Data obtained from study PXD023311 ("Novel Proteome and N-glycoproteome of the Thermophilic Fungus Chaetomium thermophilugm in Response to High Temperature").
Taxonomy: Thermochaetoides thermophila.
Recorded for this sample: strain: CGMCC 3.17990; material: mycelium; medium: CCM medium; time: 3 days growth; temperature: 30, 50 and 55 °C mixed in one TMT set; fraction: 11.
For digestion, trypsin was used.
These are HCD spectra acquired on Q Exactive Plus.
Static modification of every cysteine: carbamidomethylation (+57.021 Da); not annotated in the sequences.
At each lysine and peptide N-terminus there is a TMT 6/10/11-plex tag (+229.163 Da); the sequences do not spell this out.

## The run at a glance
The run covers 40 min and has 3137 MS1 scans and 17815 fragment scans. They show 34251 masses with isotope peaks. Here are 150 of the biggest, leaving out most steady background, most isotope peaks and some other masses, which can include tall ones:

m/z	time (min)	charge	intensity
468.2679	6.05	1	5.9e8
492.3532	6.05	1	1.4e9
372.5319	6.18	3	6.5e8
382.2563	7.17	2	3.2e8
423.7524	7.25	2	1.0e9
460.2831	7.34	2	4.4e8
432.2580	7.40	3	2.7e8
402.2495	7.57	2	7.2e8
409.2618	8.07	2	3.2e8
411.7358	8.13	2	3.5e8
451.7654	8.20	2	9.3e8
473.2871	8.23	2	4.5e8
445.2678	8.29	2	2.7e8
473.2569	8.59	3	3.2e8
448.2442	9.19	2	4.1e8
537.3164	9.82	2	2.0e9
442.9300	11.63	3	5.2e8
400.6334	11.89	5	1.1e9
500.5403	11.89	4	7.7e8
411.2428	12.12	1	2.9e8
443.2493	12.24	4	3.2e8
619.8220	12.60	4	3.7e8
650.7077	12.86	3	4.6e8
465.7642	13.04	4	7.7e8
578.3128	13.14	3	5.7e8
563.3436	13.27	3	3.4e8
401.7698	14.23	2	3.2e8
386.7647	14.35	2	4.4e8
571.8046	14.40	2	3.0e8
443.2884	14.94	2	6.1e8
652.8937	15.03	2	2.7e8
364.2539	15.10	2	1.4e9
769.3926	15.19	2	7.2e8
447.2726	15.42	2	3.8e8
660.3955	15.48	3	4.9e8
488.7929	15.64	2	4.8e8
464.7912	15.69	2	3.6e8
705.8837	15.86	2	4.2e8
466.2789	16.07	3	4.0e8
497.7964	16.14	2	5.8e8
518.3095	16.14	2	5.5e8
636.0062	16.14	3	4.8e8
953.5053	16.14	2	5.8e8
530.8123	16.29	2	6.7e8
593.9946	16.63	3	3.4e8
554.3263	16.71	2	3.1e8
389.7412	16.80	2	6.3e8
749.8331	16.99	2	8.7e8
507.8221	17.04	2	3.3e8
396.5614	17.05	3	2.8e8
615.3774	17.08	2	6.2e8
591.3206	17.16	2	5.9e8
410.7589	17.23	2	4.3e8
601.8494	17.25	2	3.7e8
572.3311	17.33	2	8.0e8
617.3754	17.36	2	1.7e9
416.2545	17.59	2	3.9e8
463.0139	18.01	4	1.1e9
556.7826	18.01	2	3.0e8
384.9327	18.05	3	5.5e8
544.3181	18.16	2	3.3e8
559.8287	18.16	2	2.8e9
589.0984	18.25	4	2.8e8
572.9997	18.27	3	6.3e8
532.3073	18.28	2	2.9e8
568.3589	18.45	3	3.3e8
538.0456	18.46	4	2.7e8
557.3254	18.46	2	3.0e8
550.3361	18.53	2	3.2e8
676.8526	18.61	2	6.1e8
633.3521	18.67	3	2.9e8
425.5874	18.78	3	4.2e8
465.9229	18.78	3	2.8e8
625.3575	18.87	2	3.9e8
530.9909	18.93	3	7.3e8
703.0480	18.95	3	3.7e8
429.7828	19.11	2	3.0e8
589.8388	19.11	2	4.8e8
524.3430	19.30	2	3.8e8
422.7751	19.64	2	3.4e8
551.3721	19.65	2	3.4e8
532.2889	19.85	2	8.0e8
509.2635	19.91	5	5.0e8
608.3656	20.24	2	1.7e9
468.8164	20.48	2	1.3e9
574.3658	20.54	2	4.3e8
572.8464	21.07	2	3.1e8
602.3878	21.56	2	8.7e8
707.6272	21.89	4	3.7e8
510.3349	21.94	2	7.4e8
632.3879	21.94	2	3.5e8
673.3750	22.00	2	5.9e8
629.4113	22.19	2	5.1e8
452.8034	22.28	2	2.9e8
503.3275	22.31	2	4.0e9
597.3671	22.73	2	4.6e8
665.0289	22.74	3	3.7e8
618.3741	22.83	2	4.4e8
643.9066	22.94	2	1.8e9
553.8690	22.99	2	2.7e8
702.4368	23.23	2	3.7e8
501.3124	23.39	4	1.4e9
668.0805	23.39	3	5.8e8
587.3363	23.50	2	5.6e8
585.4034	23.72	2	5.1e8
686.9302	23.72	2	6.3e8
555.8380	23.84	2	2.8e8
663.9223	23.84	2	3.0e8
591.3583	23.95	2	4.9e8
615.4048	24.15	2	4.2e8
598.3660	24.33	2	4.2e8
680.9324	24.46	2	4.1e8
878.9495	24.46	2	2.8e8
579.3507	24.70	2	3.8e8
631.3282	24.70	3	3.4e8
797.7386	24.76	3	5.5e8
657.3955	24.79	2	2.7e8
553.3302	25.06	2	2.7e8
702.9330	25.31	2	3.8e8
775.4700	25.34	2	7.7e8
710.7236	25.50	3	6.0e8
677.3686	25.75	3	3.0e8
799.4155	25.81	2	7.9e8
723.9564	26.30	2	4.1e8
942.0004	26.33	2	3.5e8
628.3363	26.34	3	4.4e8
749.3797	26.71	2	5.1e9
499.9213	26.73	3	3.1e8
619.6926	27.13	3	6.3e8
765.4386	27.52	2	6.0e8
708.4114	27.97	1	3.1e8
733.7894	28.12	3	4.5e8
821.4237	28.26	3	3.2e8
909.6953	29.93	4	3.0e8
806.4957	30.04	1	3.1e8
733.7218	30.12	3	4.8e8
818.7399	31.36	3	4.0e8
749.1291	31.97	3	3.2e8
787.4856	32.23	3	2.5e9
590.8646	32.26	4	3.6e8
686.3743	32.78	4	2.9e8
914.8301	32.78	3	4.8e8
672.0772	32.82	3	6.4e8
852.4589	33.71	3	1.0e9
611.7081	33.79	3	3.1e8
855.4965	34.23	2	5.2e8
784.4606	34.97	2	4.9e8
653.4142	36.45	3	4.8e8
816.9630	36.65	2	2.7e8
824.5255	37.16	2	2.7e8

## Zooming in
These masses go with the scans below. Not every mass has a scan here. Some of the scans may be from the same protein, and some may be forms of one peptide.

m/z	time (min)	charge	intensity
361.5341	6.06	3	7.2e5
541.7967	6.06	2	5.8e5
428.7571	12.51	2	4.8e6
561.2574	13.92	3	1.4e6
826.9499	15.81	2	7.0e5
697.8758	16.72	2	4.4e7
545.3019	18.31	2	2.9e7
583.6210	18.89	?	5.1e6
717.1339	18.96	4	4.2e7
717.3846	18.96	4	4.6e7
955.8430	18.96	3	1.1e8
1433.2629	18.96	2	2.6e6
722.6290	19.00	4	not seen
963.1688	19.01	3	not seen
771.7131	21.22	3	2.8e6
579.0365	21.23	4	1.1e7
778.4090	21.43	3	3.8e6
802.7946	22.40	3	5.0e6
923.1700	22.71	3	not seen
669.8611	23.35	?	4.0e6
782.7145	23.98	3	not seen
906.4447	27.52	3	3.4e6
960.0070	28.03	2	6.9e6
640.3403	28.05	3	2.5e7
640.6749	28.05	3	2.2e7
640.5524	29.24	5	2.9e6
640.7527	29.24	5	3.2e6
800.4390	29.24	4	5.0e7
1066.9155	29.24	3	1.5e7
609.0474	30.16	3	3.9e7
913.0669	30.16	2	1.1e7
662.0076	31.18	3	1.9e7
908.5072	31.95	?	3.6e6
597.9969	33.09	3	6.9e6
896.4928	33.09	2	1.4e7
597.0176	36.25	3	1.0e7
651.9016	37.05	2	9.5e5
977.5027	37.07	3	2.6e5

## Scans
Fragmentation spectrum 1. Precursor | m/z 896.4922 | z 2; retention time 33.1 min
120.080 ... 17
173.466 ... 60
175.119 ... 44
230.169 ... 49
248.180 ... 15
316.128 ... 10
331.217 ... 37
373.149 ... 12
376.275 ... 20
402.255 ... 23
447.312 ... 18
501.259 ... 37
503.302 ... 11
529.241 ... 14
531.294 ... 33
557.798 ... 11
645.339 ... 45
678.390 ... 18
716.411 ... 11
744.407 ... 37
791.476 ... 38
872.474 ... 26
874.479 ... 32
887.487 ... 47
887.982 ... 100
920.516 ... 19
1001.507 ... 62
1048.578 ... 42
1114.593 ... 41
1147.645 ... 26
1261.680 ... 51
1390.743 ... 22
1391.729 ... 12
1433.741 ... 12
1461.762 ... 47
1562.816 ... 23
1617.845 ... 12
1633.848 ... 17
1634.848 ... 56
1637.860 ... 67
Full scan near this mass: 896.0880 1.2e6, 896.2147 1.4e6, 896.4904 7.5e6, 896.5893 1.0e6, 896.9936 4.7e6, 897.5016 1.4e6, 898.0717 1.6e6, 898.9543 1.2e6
Peaks accounted for:
175.119	y1+
678.390	y6+
791.476	y7+
920.516	y8+
1048.578	y9+
1147.645	y10+
1390.743	y12+
1461.762	y13+
331.217	b1+
402.255	b2+
531.294	b3+
645.339	b4+
744.407	b5+
872.474	b6+
1001.507	b7+
1114.593	b8+
1433.741	b11+
503.302	a3+
716.411	a5+
887.487	p-H2O++
887.982	p-NH3++
120.080	F immonium
230.169	cleaved tag
Proposed peptide: TAENVQELFTAIAR (almost certain)

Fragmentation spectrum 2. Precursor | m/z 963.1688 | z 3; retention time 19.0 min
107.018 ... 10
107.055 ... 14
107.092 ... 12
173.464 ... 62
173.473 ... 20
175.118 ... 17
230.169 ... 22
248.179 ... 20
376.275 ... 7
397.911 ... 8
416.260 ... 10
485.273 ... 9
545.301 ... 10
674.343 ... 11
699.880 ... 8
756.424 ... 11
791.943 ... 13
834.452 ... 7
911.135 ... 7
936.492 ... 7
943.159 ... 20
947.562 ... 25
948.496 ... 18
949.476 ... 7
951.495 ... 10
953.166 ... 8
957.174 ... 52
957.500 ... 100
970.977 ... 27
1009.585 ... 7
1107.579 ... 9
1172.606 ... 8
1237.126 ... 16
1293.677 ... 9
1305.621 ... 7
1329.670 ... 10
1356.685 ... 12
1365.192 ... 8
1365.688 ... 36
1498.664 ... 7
Peaks accounted for:
175.118	y1+
416.260	y3+
545.301	y4+
674.343	y5+
1305.621	y12+
485.273	b5++
699.880	b9++
756.424	b10++
791.943	b11++
1107.579	b18++
957.500	p-NH3+++
230.169	cleaved tag
Proposed peptide: STGKDQSITIASGSGLTEEEIQR with a sodium ion in place of a proton (+21.982 Da); the site is not settled (about even)

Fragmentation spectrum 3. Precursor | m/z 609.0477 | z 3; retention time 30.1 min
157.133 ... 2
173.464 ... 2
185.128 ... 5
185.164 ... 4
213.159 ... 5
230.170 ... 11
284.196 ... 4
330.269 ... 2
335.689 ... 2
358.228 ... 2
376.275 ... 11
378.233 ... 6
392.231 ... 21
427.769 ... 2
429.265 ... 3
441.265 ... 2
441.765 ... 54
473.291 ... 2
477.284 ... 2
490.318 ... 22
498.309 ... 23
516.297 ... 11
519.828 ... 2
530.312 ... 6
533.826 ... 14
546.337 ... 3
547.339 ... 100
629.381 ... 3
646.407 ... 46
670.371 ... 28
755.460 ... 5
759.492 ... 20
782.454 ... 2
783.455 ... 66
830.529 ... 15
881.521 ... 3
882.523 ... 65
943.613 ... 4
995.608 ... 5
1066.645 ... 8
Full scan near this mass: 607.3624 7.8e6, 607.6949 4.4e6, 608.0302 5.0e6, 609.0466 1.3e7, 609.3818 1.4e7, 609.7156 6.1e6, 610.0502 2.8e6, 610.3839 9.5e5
Peaks accounted for:
376.275	y1+
490.318	y2+
547.339	y3+
646.407	y4+
759.492	y5+
830.529	y6+
943.613	y7+
358.228	b1+
429.265	b2+
516.297	b3+
670.371	b5+
783.455	b6+
882.523	b7+
995.608	b8+
1066.645	b9+
473.291	y2-NH3+
530.312	y3-NH3+
629.381	y4-NH3+
755.460	a6+
157.133	internal IA-CO
185.128	internal IA
185.164	internal IV-CO
213.159	internal IV
284.196	internal VIA
230.170	cleaved tag
Proposed peptide: QASPGIVIALVGNK (almost certain)

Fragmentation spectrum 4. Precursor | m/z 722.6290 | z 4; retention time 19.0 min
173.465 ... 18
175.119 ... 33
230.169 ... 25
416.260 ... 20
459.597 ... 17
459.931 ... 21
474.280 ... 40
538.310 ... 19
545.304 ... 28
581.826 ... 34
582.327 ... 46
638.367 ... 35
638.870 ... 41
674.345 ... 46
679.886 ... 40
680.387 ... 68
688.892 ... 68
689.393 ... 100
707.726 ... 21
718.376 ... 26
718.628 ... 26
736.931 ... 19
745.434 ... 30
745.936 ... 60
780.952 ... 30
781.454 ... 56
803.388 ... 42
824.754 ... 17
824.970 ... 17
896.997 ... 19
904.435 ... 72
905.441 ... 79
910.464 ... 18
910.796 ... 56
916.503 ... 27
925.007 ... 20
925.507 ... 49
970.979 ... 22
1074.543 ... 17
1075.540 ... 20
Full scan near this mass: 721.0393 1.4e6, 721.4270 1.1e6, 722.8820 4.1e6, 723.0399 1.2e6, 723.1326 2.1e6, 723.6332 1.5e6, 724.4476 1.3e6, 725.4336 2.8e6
Peaks accounted for: no assignments
Proposed peptide: unknown

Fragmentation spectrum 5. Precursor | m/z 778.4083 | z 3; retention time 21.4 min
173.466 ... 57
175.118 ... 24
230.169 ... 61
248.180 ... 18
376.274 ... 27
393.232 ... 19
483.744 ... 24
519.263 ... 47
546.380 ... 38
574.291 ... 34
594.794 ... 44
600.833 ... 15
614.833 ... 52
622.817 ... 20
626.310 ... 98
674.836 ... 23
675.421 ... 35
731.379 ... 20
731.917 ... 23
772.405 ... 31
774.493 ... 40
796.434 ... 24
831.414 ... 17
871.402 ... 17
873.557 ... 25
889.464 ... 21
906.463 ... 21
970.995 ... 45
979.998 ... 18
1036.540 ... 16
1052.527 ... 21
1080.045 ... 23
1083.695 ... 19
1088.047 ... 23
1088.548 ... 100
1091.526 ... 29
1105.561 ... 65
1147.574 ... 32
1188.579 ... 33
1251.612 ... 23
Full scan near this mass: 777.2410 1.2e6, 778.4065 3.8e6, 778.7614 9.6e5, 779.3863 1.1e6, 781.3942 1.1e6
Peaks accounted for:
175.118	y1+
1105.561	y11+
731.917	y12++
796.434	y13++
889.464	y15++
970.995	y16++
393.232	b1+
871.402	b5+
614.833	b6++
906.463	b13++
979.998	b14++
1036.540	b15++
1080.045	b16++
772.405	p-H2O+++
230.169	cleaved tag
Proposed peptide: YYGEEKPGSGPTSFLSR (almost certain)

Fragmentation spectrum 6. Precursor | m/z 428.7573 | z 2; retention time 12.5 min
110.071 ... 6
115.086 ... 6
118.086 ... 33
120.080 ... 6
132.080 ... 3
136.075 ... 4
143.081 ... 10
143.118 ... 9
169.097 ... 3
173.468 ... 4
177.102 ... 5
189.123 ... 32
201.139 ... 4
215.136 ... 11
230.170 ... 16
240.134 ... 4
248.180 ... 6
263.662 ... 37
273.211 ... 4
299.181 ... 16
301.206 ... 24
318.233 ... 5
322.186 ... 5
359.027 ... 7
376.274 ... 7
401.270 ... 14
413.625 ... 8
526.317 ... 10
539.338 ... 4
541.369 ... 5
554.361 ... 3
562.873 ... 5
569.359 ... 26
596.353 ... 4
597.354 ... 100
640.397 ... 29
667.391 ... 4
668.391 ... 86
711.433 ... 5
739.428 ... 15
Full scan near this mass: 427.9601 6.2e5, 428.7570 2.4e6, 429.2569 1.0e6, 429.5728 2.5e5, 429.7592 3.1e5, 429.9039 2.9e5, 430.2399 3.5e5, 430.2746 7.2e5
Peaks accounted for:
118.086	y1+
189.123	y2+
301.206	b1+
526.317	b3+
597.354	b4+
668.391	b5+
739.428	b6+
273.211	a1+
401.270	a2+
569.359	a4+
640.397	a5+
711.433	a6+
115.086	internal AA-CO
143.081	internal AA
169.097	internal PA
240.134	internal PAA
230.170	cleaved tag
Proposed peptide: AQPAAAV (more likely than not)

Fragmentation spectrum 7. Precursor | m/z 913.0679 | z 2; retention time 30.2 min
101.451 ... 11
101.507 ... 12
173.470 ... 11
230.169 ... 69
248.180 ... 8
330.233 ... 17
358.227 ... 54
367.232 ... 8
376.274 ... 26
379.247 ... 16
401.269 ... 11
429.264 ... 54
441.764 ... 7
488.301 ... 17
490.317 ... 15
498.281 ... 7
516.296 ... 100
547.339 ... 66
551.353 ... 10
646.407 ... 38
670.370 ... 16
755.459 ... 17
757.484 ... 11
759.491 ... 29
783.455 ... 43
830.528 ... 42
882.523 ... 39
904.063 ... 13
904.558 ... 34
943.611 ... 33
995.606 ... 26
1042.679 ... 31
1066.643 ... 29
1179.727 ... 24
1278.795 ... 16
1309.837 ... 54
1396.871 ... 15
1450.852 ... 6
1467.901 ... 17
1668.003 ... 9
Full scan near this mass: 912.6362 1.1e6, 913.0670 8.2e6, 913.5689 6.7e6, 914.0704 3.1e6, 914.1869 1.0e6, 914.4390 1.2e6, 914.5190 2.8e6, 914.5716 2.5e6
The same neutral mass as scan 3, in a different charge state and at about the same time. Recurring here: that scan's b9+, y1+, y2+, y3+, y4+, y5+, y6+ and y7+.
Peaks accounted for:
376.274	y1+
490.317	y2+
547.339	y3+
646.407	y4+
759.491	y5+
830.528	y6+
943.611	y7+
1042.679	y8+
1309.837	y11+
1396.871	y12+
1467.901	y13+
358.227	b1+
429.264	b2+
516.296	b3+
670.370	b5+
783.455	b6+
882.523	b7+
995.606	b8+
1066.643	b9+
1179.727	b10+
1278.795	b11+
498.281	b3-H2O+
330.233	a1+
401.269	a2+
488.301	a3+
755.459	a6+
904.063	p-H2O++
904.558	p-NH3++
367.232	internal PGIV
551.353	internal PGIVIA
230.169	cleaved tag
Proposed peptide: QASPGIVIALVGNK (almost certain)

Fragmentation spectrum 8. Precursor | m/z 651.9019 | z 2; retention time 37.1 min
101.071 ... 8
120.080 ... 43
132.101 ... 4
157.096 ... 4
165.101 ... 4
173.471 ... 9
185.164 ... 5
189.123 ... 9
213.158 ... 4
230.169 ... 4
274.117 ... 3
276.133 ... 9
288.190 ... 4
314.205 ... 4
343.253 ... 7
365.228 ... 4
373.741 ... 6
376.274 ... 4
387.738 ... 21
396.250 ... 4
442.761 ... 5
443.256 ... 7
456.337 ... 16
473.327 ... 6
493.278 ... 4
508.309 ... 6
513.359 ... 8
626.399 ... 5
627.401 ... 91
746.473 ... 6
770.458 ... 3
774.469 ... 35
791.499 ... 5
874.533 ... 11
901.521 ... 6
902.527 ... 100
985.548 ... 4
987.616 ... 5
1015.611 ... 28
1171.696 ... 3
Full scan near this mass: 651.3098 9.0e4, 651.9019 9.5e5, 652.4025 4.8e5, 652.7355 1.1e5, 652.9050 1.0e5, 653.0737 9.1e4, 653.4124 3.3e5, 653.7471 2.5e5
Peaks accounted for:
132.101	y1+
189.123	y2+
288.190	y3+
343.253	b1+
456.337	b2+
513.359	b3+
627.401	b4+
774.469	b5+
902.527	b6+
1015.611	b7+
1171.696	b9+
746.473	a5+
874.533	a6+
987.616	a7+
157.096	internal VG
185.164	internal LV-CO
213.158	internal LV
276.133	internal FQ
101.071	Q immonium
120.080	F immonium
230.169	cleaved tag
Proposed peptide: LLGNFQLVGI (almost certain)

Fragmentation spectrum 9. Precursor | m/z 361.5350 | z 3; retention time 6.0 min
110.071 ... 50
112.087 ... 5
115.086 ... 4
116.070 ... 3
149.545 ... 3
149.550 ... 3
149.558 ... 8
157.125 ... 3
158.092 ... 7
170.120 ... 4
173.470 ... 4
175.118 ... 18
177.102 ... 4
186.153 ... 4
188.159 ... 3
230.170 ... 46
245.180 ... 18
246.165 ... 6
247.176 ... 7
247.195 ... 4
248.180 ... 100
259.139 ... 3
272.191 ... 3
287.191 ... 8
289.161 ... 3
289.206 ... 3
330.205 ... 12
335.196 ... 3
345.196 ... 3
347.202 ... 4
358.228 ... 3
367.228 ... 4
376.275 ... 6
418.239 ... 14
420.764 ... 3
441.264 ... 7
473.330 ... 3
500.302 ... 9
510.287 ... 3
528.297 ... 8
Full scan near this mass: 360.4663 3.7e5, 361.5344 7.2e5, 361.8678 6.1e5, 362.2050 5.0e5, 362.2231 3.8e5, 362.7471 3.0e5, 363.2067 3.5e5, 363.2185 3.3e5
Peaks accounted for:
175.118	y1+
347.202	y3+
418.239	y4+
287.191	b1+
441.264	b3+
528.297	b4+
158.092	y1-NH3+
259.139	y2-NH3+
510.287	b4-H2O+
500.302	a4+
110.071	H immonium
112.087	R-NH3 immonium
230.170	cleaved tag
Proposed peptide: GPGSHAATR (highly likely)

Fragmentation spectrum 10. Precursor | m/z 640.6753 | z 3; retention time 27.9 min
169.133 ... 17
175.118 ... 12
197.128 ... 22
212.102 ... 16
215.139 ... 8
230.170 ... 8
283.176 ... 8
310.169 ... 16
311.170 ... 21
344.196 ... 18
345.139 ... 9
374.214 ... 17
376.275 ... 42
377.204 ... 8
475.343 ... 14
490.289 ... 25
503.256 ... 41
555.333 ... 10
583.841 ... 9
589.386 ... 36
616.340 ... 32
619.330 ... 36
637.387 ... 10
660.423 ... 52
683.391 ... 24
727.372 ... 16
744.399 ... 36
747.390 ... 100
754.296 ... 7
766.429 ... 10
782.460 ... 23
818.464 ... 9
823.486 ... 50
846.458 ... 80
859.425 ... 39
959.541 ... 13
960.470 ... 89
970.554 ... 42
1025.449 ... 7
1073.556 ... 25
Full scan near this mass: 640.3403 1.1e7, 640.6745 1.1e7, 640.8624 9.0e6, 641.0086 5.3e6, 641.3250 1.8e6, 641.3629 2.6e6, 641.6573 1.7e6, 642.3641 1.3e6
Peaks accounted for:
175.118	y1+
374.214	y3+
503.256	y4+
616.340	y5+
744.399	y6+
859.425	y7+
960.470	y8+
1073.556	y9+
377.204	b1+
490.289	b2+
619.330	b3+
747.390	b4+
846.458	b5+
959.541	b6+
727.372	y6-NH3+
555.333	b3-CH4SO+
683.391	b4-CH4SO+
782.460	b5-CH4SO+
818.464	a5+
197.128	internal IT-H2O
215.139	internal IT
345.139	internal TDQ
230.170	cleaved tag
Proposed peptide: M(ox)IEQVITDQIEAQR isolated at M+1 (almost certain)

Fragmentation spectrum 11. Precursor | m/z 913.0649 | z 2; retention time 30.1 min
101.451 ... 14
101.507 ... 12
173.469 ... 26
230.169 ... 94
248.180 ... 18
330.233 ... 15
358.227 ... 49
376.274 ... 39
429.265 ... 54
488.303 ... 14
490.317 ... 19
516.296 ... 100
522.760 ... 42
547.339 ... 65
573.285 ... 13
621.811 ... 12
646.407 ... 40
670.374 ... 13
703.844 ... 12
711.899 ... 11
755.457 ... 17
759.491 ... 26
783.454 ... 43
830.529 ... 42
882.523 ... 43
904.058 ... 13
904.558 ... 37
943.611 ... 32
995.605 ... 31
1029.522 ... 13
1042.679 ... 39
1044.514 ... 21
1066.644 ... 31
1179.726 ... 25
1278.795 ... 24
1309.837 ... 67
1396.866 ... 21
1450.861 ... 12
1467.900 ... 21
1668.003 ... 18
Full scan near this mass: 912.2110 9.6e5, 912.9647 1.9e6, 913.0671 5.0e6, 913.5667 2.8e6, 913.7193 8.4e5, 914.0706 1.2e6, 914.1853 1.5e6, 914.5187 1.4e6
The same precursor as scan 7 and at about the same time. Shared peaks include that scan's y4+, y5+, y6+, y7+, y8+, y11+, y12+ and y13+.
Peaks accounted for:
376.274	y1+
490.317	y2+
547.339	y3+
646.407	y4+
759.491	y5+
830.529	y6+
943.611	y7+
1042.679	y8+
1309.837	y11+
1396.866	y12+
1467.900	y13+
358.227	b1+
429.265	b2+
516.296	b3+
670.374	b5+
783.454	b6+
882.523	b7+
995.605	b8+
1066.644	b9+
1179.726	b10+
1278.795	b11+
330.233	a1+
488.303	a3+
755.457	a6+
904.058	p-H2O++
904.558	p-NH3++
230.169	cleaved tag
Proposed peptide: QASPGIVIALVGNK (almost certain)

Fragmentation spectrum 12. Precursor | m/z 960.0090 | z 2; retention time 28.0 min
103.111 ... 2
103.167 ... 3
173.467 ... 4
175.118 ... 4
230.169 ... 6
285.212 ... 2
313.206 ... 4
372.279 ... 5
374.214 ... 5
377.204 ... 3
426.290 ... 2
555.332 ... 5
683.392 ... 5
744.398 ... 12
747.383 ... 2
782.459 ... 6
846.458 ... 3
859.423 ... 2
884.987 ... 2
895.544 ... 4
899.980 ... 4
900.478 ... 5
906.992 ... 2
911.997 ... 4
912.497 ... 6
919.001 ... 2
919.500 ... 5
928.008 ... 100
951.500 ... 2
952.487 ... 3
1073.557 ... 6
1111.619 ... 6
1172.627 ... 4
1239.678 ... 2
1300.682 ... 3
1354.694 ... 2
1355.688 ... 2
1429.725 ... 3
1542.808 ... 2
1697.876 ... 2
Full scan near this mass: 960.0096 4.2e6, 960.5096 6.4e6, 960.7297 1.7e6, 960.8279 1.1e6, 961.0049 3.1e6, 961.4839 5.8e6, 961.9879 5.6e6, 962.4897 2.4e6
Peaks accounted for:
175.118	y1+
374.214	y3+
744.398	y6+
859.423	y7+
1073.557	y9+
1172.627	y10+
1300.682	y11+
1429.725	y12+
1542.808	y13+
377.204	b1+
747.383	b4+
846.458	b5+
426.290	b2-CH4SO+
555.332	b3-CH4SO+
683.392	b4-CH4SO+
782.459	b5-CH4SO+
895.544	b6-CH4SO+
1111.619	b8-CH4SO+
1239.678	b9-CH4SO+
928.008	p-CH4SO++
951.500	p-NH3++
230.169	cleaved tag
Proposed peptide: M(ox)IEQVITDQIEAQR (almost certain)

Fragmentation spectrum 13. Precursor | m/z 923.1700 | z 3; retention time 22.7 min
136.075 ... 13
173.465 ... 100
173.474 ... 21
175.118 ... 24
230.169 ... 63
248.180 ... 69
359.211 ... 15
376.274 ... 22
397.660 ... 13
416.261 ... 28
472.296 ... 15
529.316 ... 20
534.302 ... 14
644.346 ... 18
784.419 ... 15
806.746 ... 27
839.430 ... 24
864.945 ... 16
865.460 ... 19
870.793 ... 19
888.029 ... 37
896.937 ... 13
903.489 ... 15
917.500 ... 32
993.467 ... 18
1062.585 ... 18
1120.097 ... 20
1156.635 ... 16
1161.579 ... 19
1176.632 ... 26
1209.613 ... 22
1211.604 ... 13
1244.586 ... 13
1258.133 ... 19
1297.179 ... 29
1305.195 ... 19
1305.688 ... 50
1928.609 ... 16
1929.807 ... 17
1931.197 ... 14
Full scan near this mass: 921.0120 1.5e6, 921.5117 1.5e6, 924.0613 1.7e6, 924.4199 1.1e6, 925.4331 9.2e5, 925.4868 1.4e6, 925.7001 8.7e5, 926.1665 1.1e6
Peaks accounted for:
175.118	y1+
416.261	y3+
888.029	y11++
1062.585	y14++
1120.097	y15++
529.316	b3+
644.346	b4+
993.467	b7+
1176.632	b15++
917.500	p-NH3+++
136.075	Y immonium
230.169	cleaved tag
Proposed peptide: ALN(deam)DYADKLDKTEADQIR (more likely than not)

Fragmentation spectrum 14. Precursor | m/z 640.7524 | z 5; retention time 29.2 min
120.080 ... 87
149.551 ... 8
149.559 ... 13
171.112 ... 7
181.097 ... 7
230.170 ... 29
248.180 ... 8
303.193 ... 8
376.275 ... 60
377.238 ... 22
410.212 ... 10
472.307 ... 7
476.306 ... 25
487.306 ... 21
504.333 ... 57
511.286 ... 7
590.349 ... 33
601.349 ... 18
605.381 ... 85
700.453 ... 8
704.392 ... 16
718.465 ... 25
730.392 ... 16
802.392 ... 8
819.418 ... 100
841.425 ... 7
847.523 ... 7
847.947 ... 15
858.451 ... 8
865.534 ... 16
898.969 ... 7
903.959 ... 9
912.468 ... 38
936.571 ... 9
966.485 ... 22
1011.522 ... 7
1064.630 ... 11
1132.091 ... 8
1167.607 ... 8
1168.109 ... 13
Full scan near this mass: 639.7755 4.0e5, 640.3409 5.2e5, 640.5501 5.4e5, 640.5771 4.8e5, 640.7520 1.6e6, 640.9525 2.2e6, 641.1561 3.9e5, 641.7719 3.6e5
Peaks accounted for:
376.275	y1+
504.333	y2+
605.381	y3+
303.193	y3++
718.465	y4+
865.534	y5+
936.571	y6+
1064.630	y8+
377.238	b1+
476.306	b2+
590.349	b3+
704.392	b4+
819.418	b5+
966.485	b6+
847.947	b10++
912.468	b11++
1011.522	b13++
1132.091	b16++
1167.607	b17++
487.306	y2-NH3+
700.453	y4-H2O+
847.523	y5-H2O+
802.392	b5-NH3+
903.959	b11-NH3++
171.112	internal IG
472.307	internal NK
511.286	internal PTIGAA
601.349	internal ENK
730.392	internal ENKE
120.080	F immonium
230.170	cleaved tag
1168.109	b17++ M+1
Proposed peptide: FVNNDFQENKEPTIGAAFLTQK isolated at M+1 (almost certain)

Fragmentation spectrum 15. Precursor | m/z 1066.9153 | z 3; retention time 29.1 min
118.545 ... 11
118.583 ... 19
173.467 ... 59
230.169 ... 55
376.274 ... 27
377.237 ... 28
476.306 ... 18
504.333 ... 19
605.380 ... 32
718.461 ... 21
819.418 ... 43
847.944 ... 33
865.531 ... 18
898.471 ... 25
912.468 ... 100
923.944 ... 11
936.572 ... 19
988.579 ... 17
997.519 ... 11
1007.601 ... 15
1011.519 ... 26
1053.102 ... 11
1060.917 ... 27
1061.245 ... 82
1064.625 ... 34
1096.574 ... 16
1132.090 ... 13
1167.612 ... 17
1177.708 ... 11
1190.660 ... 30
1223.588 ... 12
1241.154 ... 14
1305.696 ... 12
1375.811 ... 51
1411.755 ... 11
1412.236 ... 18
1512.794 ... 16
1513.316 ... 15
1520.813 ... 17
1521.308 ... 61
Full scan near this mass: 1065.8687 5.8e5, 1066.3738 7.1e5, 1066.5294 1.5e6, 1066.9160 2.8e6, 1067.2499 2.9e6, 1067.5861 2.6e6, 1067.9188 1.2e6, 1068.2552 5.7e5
Peaks accounted for:
376.274	y1+
504.333	y2+
605.380	y3+
718.461	y4+
865.531	y5+
936.572	y6+
1007.601	y7+
1064.625	y8+
1177.708	y9+
1375.811	y11+
988.579	y14++
1053.102	y15++
1190.660	y17++
1411.755	y21++
377.237	b1+
476.306	b2+
819.418	b5+
1223.588	b8+
847.944	b10++
912.468	b11++
1011.519	b13++
1096.574	b15++
1132.090	b16++
1167.612	b17++
1412.236	b21++
1060.917	p-H2O+++
1061.245	p-NH3+++
230.169	cleaved tag
Proposed peptide: FVNNDFQENKEPTIGAAFLTQK (almost certain)

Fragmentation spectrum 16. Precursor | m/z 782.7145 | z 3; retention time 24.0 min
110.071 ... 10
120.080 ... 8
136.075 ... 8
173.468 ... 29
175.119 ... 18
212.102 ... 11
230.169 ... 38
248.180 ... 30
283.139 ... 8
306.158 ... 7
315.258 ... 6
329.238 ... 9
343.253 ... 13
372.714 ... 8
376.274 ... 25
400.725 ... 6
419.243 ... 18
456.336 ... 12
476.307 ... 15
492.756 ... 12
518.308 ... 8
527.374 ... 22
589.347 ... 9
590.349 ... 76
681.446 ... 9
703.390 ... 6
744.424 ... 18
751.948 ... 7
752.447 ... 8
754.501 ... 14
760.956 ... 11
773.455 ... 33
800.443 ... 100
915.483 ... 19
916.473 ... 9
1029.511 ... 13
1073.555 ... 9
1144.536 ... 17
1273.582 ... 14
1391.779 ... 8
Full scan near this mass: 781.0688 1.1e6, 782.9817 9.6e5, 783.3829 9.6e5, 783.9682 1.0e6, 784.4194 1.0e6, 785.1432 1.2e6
Peaks accounted for:
175.119	y1+
306.158	y2+
419.243	y3+
518.308	y4+
589.347	y5+
703.390	y6+
800.443	y7+
400.725	y7++
1029.511	y9+
1144.536	y10+
1273.582	y11+
329.238	b1+
476.307	b2+
590.349	b3+
744.424	b5+
915.483	b7+
1073.555	b9+
212.102	internal NP
283.139	internal PNA
120.080	F immonium
230.169	cleaved tag
Proposed peptide: VFNPGGNSAEDNDPNAVLMR (almost certain)

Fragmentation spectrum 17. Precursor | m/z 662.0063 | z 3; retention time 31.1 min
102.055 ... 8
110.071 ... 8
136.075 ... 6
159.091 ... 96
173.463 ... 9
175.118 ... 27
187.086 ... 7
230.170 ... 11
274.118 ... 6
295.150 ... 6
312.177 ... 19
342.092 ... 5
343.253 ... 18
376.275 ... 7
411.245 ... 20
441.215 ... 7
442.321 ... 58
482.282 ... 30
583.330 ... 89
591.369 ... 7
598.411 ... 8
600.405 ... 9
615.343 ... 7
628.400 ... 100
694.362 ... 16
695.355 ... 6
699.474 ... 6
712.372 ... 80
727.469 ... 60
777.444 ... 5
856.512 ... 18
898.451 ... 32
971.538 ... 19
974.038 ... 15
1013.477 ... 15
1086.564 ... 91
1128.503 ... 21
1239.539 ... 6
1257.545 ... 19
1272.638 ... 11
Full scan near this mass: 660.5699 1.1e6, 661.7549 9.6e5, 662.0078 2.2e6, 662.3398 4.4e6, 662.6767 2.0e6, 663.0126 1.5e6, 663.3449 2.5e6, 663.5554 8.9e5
Peaks accounted for:
175.118	y1+
312.177	y2+
411.245	y3+
482.282	y4+
583.330	y5+
712.372	y6+
898.451	y7+
1013.477	y8+
1128.503	y9+
1257.545	y10+
343.253	b1+
442.321	b2+
628.400	b3+
727.469	b4+
856.512	b5+
971.538	b6+
1086.564	b7+
1272.638	b8+
295.150	y2-NH3+
694.362	y6-H2O+
441.215	y7-NH3++
1239.539	y10-H2O+
600.405	a3+
699.474	a4+
102.055	E immonium
110.071	H immonium
159.091	W immonium
230.170	cleaved tag
Proposed peptide: LVWVEDDWETAVHR (almost certain)

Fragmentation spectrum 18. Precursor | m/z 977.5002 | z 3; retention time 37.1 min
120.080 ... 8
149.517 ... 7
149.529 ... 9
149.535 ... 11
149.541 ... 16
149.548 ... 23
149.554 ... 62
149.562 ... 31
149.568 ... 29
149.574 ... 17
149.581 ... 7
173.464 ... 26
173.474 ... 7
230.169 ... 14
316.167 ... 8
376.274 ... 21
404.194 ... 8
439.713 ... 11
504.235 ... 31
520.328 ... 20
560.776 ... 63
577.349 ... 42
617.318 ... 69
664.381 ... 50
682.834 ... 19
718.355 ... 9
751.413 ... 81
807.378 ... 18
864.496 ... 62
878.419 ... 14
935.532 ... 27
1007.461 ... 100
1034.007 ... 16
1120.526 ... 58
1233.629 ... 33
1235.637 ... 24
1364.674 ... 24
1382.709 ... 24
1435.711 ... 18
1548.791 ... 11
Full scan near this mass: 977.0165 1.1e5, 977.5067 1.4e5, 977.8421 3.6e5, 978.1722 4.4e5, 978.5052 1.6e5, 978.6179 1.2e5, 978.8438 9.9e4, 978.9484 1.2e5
Peaks accounted for:
376.274	y1+
520.328	y3+
577.349	y4+
664.381	y5+
751.413	y6+
864.496	y7+
935.532	y8+
1235.637	y11+
1382.709	y12+
807.378	b5+
878.419	b6+
1007.461	b7+
1233.629	b9+
1364.674	b10+
1435.711	b11+
1548.791	b12+
316.167	internal LMA
120.080	F immonium
230.169	cleaved tag
Proposed peptide: FNSNDAELLMALFDGQALSSGGSK (almost certain)

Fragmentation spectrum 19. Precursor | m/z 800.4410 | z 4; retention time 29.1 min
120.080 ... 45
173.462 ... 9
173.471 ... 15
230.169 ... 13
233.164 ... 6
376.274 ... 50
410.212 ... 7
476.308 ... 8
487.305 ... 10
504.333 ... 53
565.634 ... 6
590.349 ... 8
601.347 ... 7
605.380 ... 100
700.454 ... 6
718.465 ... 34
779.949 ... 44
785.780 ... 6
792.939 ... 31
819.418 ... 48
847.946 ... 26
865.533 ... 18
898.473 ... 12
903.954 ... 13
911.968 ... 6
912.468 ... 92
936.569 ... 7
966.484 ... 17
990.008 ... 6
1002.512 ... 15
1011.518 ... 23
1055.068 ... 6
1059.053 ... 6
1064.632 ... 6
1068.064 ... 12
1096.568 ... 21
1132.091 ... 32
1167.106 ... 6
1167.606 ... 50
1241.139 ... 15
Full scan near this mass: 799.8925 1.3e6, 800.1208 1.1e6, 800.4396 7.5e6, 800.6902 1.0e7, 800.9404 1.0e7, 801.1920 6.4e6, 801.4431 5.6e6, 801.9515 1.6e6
The same neutral mass as scan 15, at another charge and at about the same time. Recurring here: scan 15's b17++, y1+, y2+, y3+, y4+, y5+, y6+ and y8+.
Peaks accounted for:
376.274	y1+
504.333	y2+
605.380	y3+
718.465	y4+
865.533	y5+
936.569	y6+
1064.632	y8+
476.308	b2+
590.349	b3+
819.418	b5+
966.484	b6+
847.946	b10++
912.468	b11++
1011.518	b13++
1068.064	b14++
1096.568	b15++
1132.091	b16++
1167.606	b17++
1241.139	b18++
487.305	y2-NH3+
700.454	y4-H2O+
903.954	b11-NH3++
1002.512	b13-H2O++
1059.053	b14-H2O++
601.347	internal ENK
120.080	F immonium
230.169	cleaved tag
Proposed peptide: FVNNDFQENKEPTIGAAFLTQK (almost certain)

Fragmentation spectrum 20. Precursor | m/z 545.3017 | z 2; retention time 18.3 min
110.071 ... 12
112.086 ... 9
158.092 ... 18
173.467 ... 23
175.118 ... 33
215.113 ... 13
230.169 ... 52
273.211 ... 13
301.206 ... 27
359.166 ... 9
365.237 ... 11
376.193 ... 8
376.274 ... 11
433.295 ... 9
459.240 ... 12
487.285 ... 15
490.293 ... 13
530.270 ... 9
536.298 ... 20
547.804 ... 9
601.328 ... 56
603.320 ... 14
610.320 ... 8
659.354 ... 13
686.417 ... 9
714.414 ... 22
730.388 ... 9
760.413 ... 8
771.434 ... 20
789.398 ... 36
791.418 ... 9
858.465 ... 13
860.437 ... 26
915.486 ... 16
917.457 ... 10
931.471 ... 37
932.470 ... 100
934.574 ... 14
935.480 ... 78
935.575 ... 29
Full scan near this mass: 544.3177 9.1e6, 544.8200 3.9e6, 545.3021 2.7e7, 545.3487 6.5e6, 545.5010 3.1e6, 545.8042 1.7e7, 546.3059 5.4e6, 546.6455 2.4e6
Peaks accounted for:
175.118	y1+
376.193	y4+
603.320	y6+
789.398	y7+
301.206	b1+
487.285	b2+
601.328	b3+
714.414	b4+
771.434	b5+
858.465	b6+
915.486	b7+
158.092	y1-NH3+
215.113	y2-NH3+
359.166	y4-NH3+
273.211	a1+
686.417	a4+
536.298	p-H2O++
112.086	R-NH3 immonium
230.169	cleaved tag
Proposed peptide: AWNLGSGR (almost certain)

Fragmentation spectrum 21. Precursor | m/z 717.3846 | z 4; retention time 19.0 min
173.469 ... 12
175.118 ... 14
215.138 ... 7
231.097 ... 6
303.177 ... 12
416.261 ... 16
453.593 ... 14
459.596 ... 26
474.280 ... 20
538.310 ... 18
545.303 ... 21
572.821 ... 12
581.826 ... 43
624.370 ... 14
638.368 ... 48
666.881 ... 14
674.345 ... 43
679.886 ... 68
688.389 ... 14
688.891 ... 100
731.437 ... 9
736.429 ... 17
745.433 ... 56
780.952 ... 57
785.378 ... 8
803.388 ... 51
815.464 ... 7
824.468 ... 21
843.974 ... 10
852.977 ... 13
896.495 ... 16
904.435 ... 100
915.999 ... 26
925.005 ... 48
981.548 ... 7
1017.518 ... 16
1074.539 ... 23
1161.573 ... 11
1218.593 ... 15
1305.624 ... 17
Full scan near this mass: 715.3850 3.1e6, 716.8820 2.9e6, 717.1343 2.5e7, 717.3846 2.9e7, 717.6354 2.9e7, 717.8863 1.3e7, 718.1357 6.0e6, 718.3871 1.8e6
Peaks accounted for:
175.118	y1+
303.177	y2+
416.261	y3+
545.303	y4+
674.345	y5+
803.388	y6+
904.435	y7+
1017.518	y8+
1074.539	y9+
1161.573	y10+
1218.593	y11+
1305.624	y12+
474.280	b5++
538.310	b6++
581.826	b7++
638.368	b8++
688.891	b9++
745.433	b10++
780.952	b11++
824.468	b12++
852.977	b13++
896.495	b14++
925.005	b15++
981.548	b16++
785.378	y6-H2O+
572.821	b7-H2O++
679.886	b9-H2O++
736.429	b10-H2O++
815.464	b12-H2O++
843.974	b13-H2O++
915.999	b15-H2O++
215.138	internal IT
231.097	internal TE
Proposed peptide: STGKDQSITIASGSGLTEEEIQR isolated at M+1 (almost certain)

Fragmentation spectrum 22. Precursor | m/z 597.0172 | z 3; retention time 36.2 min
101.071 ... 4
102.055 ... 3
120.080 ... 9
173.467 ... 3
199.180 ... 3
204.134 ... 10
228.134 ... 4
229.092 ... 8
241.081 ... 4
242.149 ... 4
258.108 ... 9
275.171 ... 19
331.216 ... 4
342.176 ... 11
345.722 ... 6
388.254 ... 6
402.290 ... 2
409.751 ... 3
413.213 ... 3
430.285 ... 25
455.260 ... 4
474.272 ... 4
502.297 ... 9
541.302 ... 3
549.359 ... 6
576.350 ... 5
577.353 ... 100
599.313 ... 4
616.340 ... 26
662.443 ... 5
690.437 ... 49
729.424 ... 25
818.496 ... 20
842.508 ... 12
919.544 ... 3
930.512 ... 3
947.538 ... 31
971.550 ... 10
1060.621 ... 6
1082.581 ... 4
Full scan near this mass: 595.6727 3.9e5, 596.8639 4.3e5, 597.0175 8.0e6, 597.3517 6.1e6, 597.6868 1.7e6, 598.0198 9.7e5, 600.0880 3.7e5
Peaks accounted for: no assignments
Proposed peptide: no peptide assigned

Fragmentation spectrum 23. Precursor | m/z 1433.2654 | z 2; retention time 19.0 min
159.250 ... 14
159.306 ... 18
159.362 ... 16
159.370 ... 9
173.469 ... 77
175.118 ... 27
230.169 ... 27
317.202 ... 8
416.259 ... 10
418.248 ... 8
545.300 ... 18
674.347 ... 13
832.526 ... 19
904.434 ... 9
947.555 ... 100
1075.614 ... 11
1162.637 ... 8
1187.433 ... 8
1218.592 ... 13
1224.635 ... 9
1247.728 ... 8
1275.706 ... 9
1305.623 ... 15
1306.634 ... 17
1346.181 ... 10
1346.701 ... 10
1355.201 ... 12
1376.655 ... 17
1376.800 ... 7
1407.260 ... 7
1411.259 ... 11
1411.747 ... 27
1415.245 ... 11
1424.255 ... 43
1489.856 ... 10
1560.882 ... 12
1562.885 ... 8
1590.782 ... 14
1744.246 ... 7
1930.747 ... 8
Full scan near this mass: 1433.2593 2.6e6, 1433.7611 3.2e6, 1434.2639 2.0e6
Peaks accounted for:
175.118	y1+
416.259	y3+
545.300	y4+
674.347	y5+
904.434	y7+
1218.592	y11+
1305.623	y12+
1376.655	y13+
1590.782	y15+
1224.635	y21++
317.202	b1+
418.248	b2+
832.526	b4+
947.555	b5+
1075.614	b6+
1162.637	b7+
1275.706	b8+
1489.856	b10+
1560.882	b11+
1247.728	a8+
1424.255	p-H2O++
230.169	cleaved tag
1306.634	y12+ M+1
Proposed peptide: STGKDQSITIASGSGLTEEEIQR (almost certain)

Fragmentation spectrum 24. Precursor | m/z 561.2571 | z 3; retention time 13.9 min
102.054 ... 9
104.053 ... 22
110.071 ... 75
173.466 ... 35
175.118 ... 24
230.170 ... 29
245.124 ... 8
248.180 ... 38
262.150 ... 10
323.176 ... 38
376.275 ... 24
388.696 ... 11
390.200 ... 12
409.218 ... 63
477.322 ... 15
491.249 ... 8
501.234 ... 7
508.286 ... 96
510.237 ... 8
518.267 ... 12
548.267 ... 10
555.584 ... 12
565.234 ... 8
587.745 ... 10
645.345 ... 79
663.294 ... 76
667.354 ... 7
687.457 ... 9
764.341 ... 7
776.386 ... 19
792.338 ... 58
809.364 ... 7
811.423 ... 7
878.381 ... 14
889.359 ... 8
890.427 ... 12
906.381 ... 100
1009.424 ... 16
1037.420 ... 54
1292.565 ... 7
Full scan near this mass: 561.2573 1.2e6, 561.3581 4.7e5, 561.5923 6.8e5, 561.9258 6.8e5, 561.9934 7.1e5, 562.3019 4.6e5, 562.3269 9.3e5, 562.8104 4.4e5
Peaks accounted for:
175.118	y1+
262.150	y2+
409.218	y3+
508.286	y4+
645.345	y5+
323.176	y5++
776.386	y6+
388.696	y6++
890.427	y7+
510.237	y8++
1292.565	y11+
390.200	b1+
491.249	b2+
548.267	b3+
663.294	b4+
792.338	b5+
906.381	b6+
1037.420	b7+
587.745	b8++
245.124	y2-NH3+
501.234	y8-H2O++
889.359	b6-NH3+
764.341	a5+
878.381	a6+
1009.424	a7+
555.584	p-NH3+++
102.054	E immonium
104.053	M immonium
110.071	H immonium
230.170	cleaved tag
Proposed peptide: CTGDENMHVFSR (almost certain)

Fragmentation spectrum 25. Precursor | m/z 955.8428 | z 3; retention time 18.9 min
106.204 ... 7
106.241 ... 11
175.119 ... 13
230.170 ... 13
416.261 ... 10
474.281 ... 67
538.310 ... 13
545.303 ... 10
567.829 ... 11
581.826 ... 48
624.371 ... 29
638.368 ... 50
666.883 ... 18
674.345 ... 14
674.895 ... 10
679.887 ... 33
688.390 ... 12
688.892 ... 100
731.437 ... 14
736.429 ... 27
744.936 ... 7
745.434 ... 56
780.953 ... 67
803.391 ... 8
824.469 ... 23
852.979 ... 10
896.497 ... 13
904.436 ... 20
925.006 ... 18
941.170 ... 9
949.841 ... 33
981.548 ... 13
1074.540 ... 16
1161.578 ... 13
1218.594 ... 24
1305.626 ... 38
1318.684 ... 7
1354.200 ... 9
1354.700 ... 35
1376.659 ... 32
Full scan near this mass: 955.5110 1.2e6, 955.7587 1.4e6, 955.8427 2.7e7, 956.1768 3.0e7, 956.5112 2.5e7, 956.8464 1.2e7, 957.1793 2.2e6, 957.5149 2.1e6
The same neutral mass as scan 23, in a different charge state and at about the same time. Recurring here: scan 23's y1+, y3+, y4+, y5+, y7+, y11+, y12+ and y13+.
Peaks accounted for:
175.119	y1+
416.261	y3+
545.303	y4+
674.345	y5+
803.391	y6+
904.436	y7+
1074.540	y9+
1161.578	y10+
1218.594	y11+
1305.626	y12+
1376.659	y13+
474.281	b5++
538.310	b6++
581.826	b7++
638.368	b8++
688.892	b9++
745.434	b10++
780.953	b11++
824.469	b12++
852.979	b13++
896.497	b14++
925.006	b15++
981.548	b16++
679.887	b9-H2O++
736.429	b10-H2O++
949.841	p-H2O+++
230.170	cleaved tag
Proposed peptide: STGKDQSITIASGSGLTEEEIQR (almost certain)

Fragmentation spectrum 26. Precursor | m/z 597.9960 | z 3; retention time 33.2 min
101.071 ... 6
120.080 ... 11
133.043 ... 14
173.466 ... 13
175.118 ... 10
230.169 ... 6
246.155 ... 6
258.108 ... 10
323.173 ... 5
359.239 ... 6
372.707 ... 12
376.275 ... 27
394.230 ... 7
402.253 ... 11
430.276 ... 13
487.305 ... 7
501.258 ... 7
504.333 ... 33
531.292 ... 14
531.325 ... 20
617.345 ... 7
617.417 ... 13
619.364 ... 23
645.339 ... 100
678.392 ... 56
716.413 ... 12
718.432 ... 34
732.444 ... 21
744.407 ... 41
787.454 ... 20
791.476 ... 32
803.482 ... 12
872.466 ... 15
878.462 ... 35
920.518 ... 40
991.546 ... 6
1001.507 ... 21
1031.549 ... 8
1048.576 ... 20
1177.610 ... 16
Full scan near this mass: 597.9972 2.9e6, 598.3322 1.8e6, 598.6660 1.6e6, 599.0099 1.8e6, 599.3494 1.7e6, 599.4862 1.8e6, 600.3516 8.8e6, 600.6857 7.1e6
The same neutral mass as scan 1, in a different charge state and at about the same time. Shared peaks include scan 1's b5+, b6+, b7+, y1+, y6+, y7+, y8+ and y9+.
Peaks accounted for:
175.118	y1+
246.155	y2+
359.239	y3+
430.276	y4+
531.325	y5+
678.392	y6+
791.476	y7+
920.518	y8+
1048.576	y9+
402.253	b2+
531.292	b3+
645.339	b4+
744.407	b5+
872.466	b6+
1001.507	b7+
1031.549	y9-NH3+
617.345	a4+
716.413	a5+
258.108	internal QE
101.071	Q immonium
120.080	F immonium
230.169	cleaved tag
Proposed peptide: TAENVQELFTAIAR (almost certain)
Probable co-eluting peptide: IFEVCLADLQK [z=3] - y1+ 376.275, y2+ 504.333, y3+ 617.417, b3+ 619.364, b4+ 718.432, y4+ 732.444, y5+ 803.482, b5+ 878.462, b6+ 991.546, b8+ 1177.610

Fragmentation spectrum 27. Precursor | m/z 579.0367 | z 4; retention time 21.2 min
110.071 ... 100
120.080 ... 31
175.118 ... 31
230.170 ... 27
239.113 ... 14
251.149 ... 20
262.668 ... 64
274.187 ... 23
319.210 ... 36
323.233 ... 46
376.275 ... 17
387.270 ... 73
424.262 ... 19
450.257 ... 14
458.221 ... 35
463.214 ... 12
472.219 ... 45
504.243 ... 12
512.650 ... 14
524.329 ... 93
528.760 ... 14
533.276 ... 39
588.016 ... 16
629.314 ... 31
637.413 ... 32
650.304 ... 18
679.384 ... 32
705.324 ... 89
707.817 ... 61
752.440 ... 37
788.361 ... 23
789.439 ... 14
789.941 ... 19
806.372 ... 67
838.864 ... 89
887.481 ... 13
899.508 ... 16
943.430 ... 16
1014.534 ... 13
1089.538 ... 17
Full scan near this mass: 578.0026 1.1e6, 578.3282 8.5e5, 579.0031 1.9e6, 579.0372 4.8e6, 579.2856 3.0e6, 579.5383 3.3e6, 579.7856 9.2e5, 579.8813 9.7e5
Peaks accounted for:
175.118	y1+
274.187	y2+
387.270	y3+
524.329	y4+
262.668	y4++
637.413	y5+
319.210	y5++
752.440	y6+
899.508	y7+
450.257	y7++
1014.534	y8+
629.314	y11++
533.276	b3+
705.324	b5+
806.372	b6+
943.430	b7+
472.219	b7++
528.760	b8++
650.304	b11++
707.817	b12++
838.864	b14++
788.361	b6-H2O+
463.214	b7-H2O++
239.113	internal TH
251.149	internal HL
110.071	H immonium
120.080	F immonium
230.170	cleaved tag
Proposed peptide: STN(deam)GDTHLGGEDFDIHLVR (highly likely)

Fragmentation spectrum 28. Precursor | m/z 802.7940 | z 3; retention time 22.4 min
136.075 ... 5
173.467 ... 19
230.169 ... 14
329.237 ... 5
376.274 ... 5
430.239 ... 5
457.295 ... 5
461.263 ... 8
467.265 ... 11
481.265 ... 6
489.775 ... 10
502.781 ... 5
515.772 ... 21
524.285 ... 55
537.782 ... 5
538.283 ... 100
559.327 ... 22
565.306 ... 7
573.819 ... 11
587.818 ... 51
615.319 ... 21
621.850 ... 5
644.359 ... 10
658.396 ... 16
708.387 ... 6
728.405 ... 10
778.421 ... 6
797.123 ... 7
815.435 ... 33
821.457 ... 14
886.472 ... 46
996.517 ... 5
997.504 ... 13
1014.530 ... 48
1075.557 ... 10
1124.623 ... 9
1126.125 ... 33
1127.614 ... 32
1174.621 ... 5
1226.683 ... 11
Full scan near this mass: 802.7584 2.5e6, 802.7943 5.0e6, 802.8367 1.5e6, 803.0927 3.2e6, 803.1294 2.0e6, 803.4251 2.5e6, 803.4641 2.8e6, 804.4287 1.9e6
Peaks accounted for:
376.274	y1+
329.237	b1+
457.295	b2+
797.123	p-NH3+++
230.169	cleaved tag
Proposed peptide: VQSGEVTATAEEIKEK (about even)

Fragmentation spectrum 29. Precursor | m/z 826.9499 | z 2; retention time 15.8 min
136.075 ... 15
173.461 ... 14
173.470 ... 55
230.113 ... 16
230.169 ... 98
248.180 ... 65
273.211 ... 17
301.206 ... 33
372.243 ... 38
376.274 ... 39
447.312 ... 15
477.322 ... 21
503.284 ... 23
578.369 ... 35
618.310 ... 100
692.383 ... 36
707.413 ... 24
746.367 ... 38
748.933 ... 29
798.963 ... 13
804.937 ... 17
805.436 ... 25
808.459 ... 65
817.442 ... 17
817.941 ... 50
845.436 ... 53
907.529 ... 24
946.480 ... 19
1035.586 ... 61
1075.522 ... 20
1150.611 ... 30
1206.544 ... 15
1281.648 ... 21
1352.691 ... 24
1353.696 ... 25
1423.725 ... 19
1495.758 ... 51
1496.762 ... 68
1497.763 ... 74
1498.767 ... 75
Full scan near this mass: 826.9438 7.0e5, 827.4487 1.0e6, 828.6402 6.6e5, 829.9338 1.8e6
Peaks accounted for:
376.274	y1+
477.322	y2+
578.369	y3+
707.413	y4+
808.459	y5+
907.529	y6+
1035.586	y7+
1150.611	y8+
1281.648	y9+
1352.691	y10+
301.206	b1+
372.243	b2+
503.284	b3+
618.310	b4+
746.367	b5+
845.436	b6+
946.480	b7+
1075.522	b8+
273.211	a1+
817.442	a6+
817.941	p-H2O++
230.169	cleaved tag
1353.696	y10+ M+1
Proposed peptide: AAMDQVTETTK (almost certain)

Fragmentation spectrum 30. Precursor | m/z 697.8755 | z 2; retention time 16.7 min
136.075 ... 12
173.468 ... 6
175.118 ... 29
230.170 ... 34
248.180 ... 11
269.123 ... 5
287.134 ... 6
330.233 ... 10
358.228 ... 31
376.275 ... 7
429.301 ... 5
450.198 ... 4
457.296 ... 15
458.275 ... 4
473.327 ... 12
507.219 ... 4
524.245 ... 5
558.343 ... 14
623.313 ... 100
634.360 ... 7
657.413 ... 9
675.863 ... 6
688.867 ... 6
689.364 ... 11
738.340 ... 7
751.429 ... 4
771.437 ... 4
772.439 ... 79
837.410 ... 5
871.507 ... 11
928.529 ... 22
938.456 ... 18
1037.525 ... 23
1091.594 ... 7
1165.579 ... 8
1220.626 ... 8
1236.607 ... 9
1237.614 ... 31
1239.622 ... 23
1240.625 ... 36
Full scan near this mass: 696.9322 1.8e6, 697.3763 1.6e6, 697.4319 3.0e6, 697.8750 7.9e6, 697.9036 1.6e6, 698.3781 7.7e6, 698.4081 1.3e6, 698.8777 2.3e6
Peaks accounted for:
175.118	y1+
524.245	y4+
623.313	y5+
738.340	y6+
837.410	y7+
938.456	y8+
1037.525	y9+
358.228	b1+
457.296	b2+
558.343	b3+
657.413	b4+
772.439	b5+
871.507	b6+
928.529	b7+
1091.594	b8+
1220.626	b9+
287.134	y2-NH3+
450.198	y3-NH3+
507.219	y4-NH3+
330.233	a1+
429.301	a2+
688.867	p-H2O++
689.364	p-NH3++
136.075	Y immonium
230.170	cleaved tag
Proposed peptide: QVTVDVGYER (almost certain)

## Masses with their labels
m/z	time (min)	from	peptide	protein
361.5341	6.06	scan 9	GPGSHAATR	Vacuolar protein sorting-associated protein 21-like protein (G0SHN0)
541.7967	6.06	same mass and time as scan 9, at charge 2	GPGSHAATR	Vacuolar protein sorting-associated protein 21-like protein (G0SHN0)
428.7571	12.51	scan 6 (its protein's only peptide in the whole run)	AQPAAAV (uncertain)	MARVEL domain-containing protein (G0SAV3), if the peptide is right (rests on one peptide)
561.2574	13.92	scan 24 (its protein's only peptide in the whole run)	CTGDENMHVFSR	DNA-directed RNA polymerase II subunit RPB3 (G0S256) (rests on one peptide)
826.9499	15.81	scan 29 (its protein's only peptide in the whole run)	AAMDQVTETTK	Uncharacterized protein (G0SGI2) (rests on one peptide)
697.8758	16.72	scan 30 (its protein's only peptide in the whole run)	QVTVDVGYER	Actin-related protein 3 (G0RXX3) (rests on one peptide)
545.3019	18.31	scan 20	AWNLGSGR	UDP-glucose 4-epimerase (G0S804)
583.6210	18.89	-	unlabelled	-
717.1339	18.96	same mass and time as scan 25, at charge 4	STGKDQSITIASGSGLTEEEIQR	Iron-sulfur cluster biogenesis chaperone, mitochondrial (G0S5V3)
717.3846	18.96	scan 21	STGKDQSITIASGSGLTEEEIQR isolated at M+1	Iron-sulfur cluster biogenesis chaperone, mitochondrial (G0S5V3)
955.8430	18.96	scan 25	STGKDQSITIASGSGLTEEEIQR	Iron-sulfur cluster biogenesis chaperone, mitochondrial (G0S5V3)
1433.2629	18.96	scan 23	STGKDQSITIASGSGLTEEEIQR	Iron-sulfur cluster biogenesis chaperone, mitochondrial (G0S5V3)
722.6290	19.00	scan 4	unlabelled	-
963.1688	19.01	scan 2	STGKDQSITIASGSGLTEEEIQR, carrying a sodium ion in place of a proton (+21.982 Da) at an undetermined site (only a guess)	Iron-sulfur cluster biogenesis chaperone, mitochondrial (G0S5V3), if the peptide is right
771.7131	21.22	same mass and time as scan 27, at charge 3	STN(deam)GDTHLGGEDFDIHLVR	Iron-sulfur cluster biogenesis chaperone, mitochondrial (G0S5V3)
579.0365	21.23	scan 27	STN(deam)GDTHLGGEDFDIHLVR	Iron-sulfur cluster biogenesis chaperone, mitochondrial (G0S5V3)
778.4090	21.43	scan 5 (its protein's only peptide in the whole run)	YYGEEKPGSGPTSFLSR	Mitochondrial adapter protein MCP1 transmembrane domain-containing protein (G0S0T5) (rests on one peptide)
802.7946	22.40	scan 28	VQSGEVTATAEEIKEK (uncertain)	Iron-sulfur cluster biogenesis chaperone, mitochondrial (G0S5V3), if the peptide is right
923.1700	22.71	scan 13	ALN(deam)DYADKLDKTEADQIR (uncertain)	Iron-sulfur cluster biogenesis chaperone, mitochondrial (G0S5V3), if the peptide is right
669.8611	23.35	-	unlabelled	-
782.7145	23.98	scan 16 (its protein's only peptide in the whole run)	VFNPGGNSAEDNDPNAVLMR	1-phosphatidylinositol-4-phosphate 5-kinase (G0S2C1) (rests on one peptide)
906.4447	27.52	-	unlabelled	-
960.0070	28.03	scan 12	M(ox)IEQVITDQIEAQR	UDP-glucose 4-epimerase (G0S804)
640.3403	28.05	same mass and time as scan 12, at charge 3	M(ox)IEQVITDQIEAQR	UDP-glucose 4-epimerase (G0S804)
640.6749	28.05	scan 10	M(ox)IEQVITDQIEAQR isolated at M+1	UDP-glucose 4-epimerase (G0S804)
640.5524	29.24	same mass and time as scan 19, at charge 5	FVNNDFQENKEPTIGAAFLTQK	Vacuolar protein sorting-associated protein 21-like protein (G0SHN0)
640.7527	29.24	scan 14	FVNNDFQENKEPTIGAAFLTQK isolated at M+1	Vacuolar protein sorting-associated protein 21-like protein (G0SHN0)
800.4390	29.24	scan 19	FVNNDFQENKEPTIGAAFLTQK	Vacuolar protein sorting-associated protein 21-like protein (G0SHN0)
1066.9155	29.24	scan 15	FVNNDFQENKEPTIGAAFLTQK	Vacuolar protein sorting-associated protein 21-like protein (G0SHN0)
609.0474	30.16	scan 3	QASPGIVIALVGNK	Vacuolar protein sorting-associated protein 21-like protein (G0SHN0)
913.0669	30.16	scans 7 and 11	QASPGIVIALVGNK	Vacuolar protein sorting-associated protein 21-like protein (G0SHN0)
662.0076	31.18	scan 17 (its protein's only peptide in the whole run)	LVWVEDDWETAVHR	Uncharacterized protein (G0SDU8) (rests on one peptide)
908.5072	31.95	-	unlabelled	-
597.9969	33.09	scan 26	TAENVQELFTAIAR	a variant or close relative of Vacuolar protein sorting-associated protein 21-like protein (G0SHN0)
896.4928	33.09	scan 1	TAENVQELFTAIAR	a variant or close relative of Vacuolar protein sorting-associated protein 21-like protein (G0SHN0)
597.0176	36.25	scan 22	unlabelled	-
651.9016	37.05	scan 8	LLGNFQLVGI	Iron-sulfur cluster biogenesis chaperone, mitochondrial (G0S5V3)
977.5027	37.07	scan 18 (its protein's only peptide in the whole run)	FNSNDAELLMALFDGQALSSGGSK	Adenylate cyclase (G0SCD7) (rests on one peptide)

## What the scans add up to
- Scans 1, 3, 7, 9, 11, 14, 15, 19 and 26: 4 peptides of Vacuolar protein sorting-associated protein 21-like protein (CTHT_0070620, G0SHN0, Chaetomium thermophilum) or of its close relatives.
- Scans 8, 21, 23, 25 and 27: 3 peptides of Iron-sulfur cluster biogenesis chaperone, mitochondrial (CTHT_0033740, G0S5V3, Chaetomium thermophilum). These scans cover residues 254-272, 487-496 and 526-548 of its 663 residues. Scans 2, 13 and 28 may belong here too.
- Scans 10, 12 and 20: 2 peptides of UDP-glucose 4-epimerase (CTHT_0037640, G0S804, Chaetomium thermophilum). These scans cover residues 164-177 and 279-286 of its 375 residues.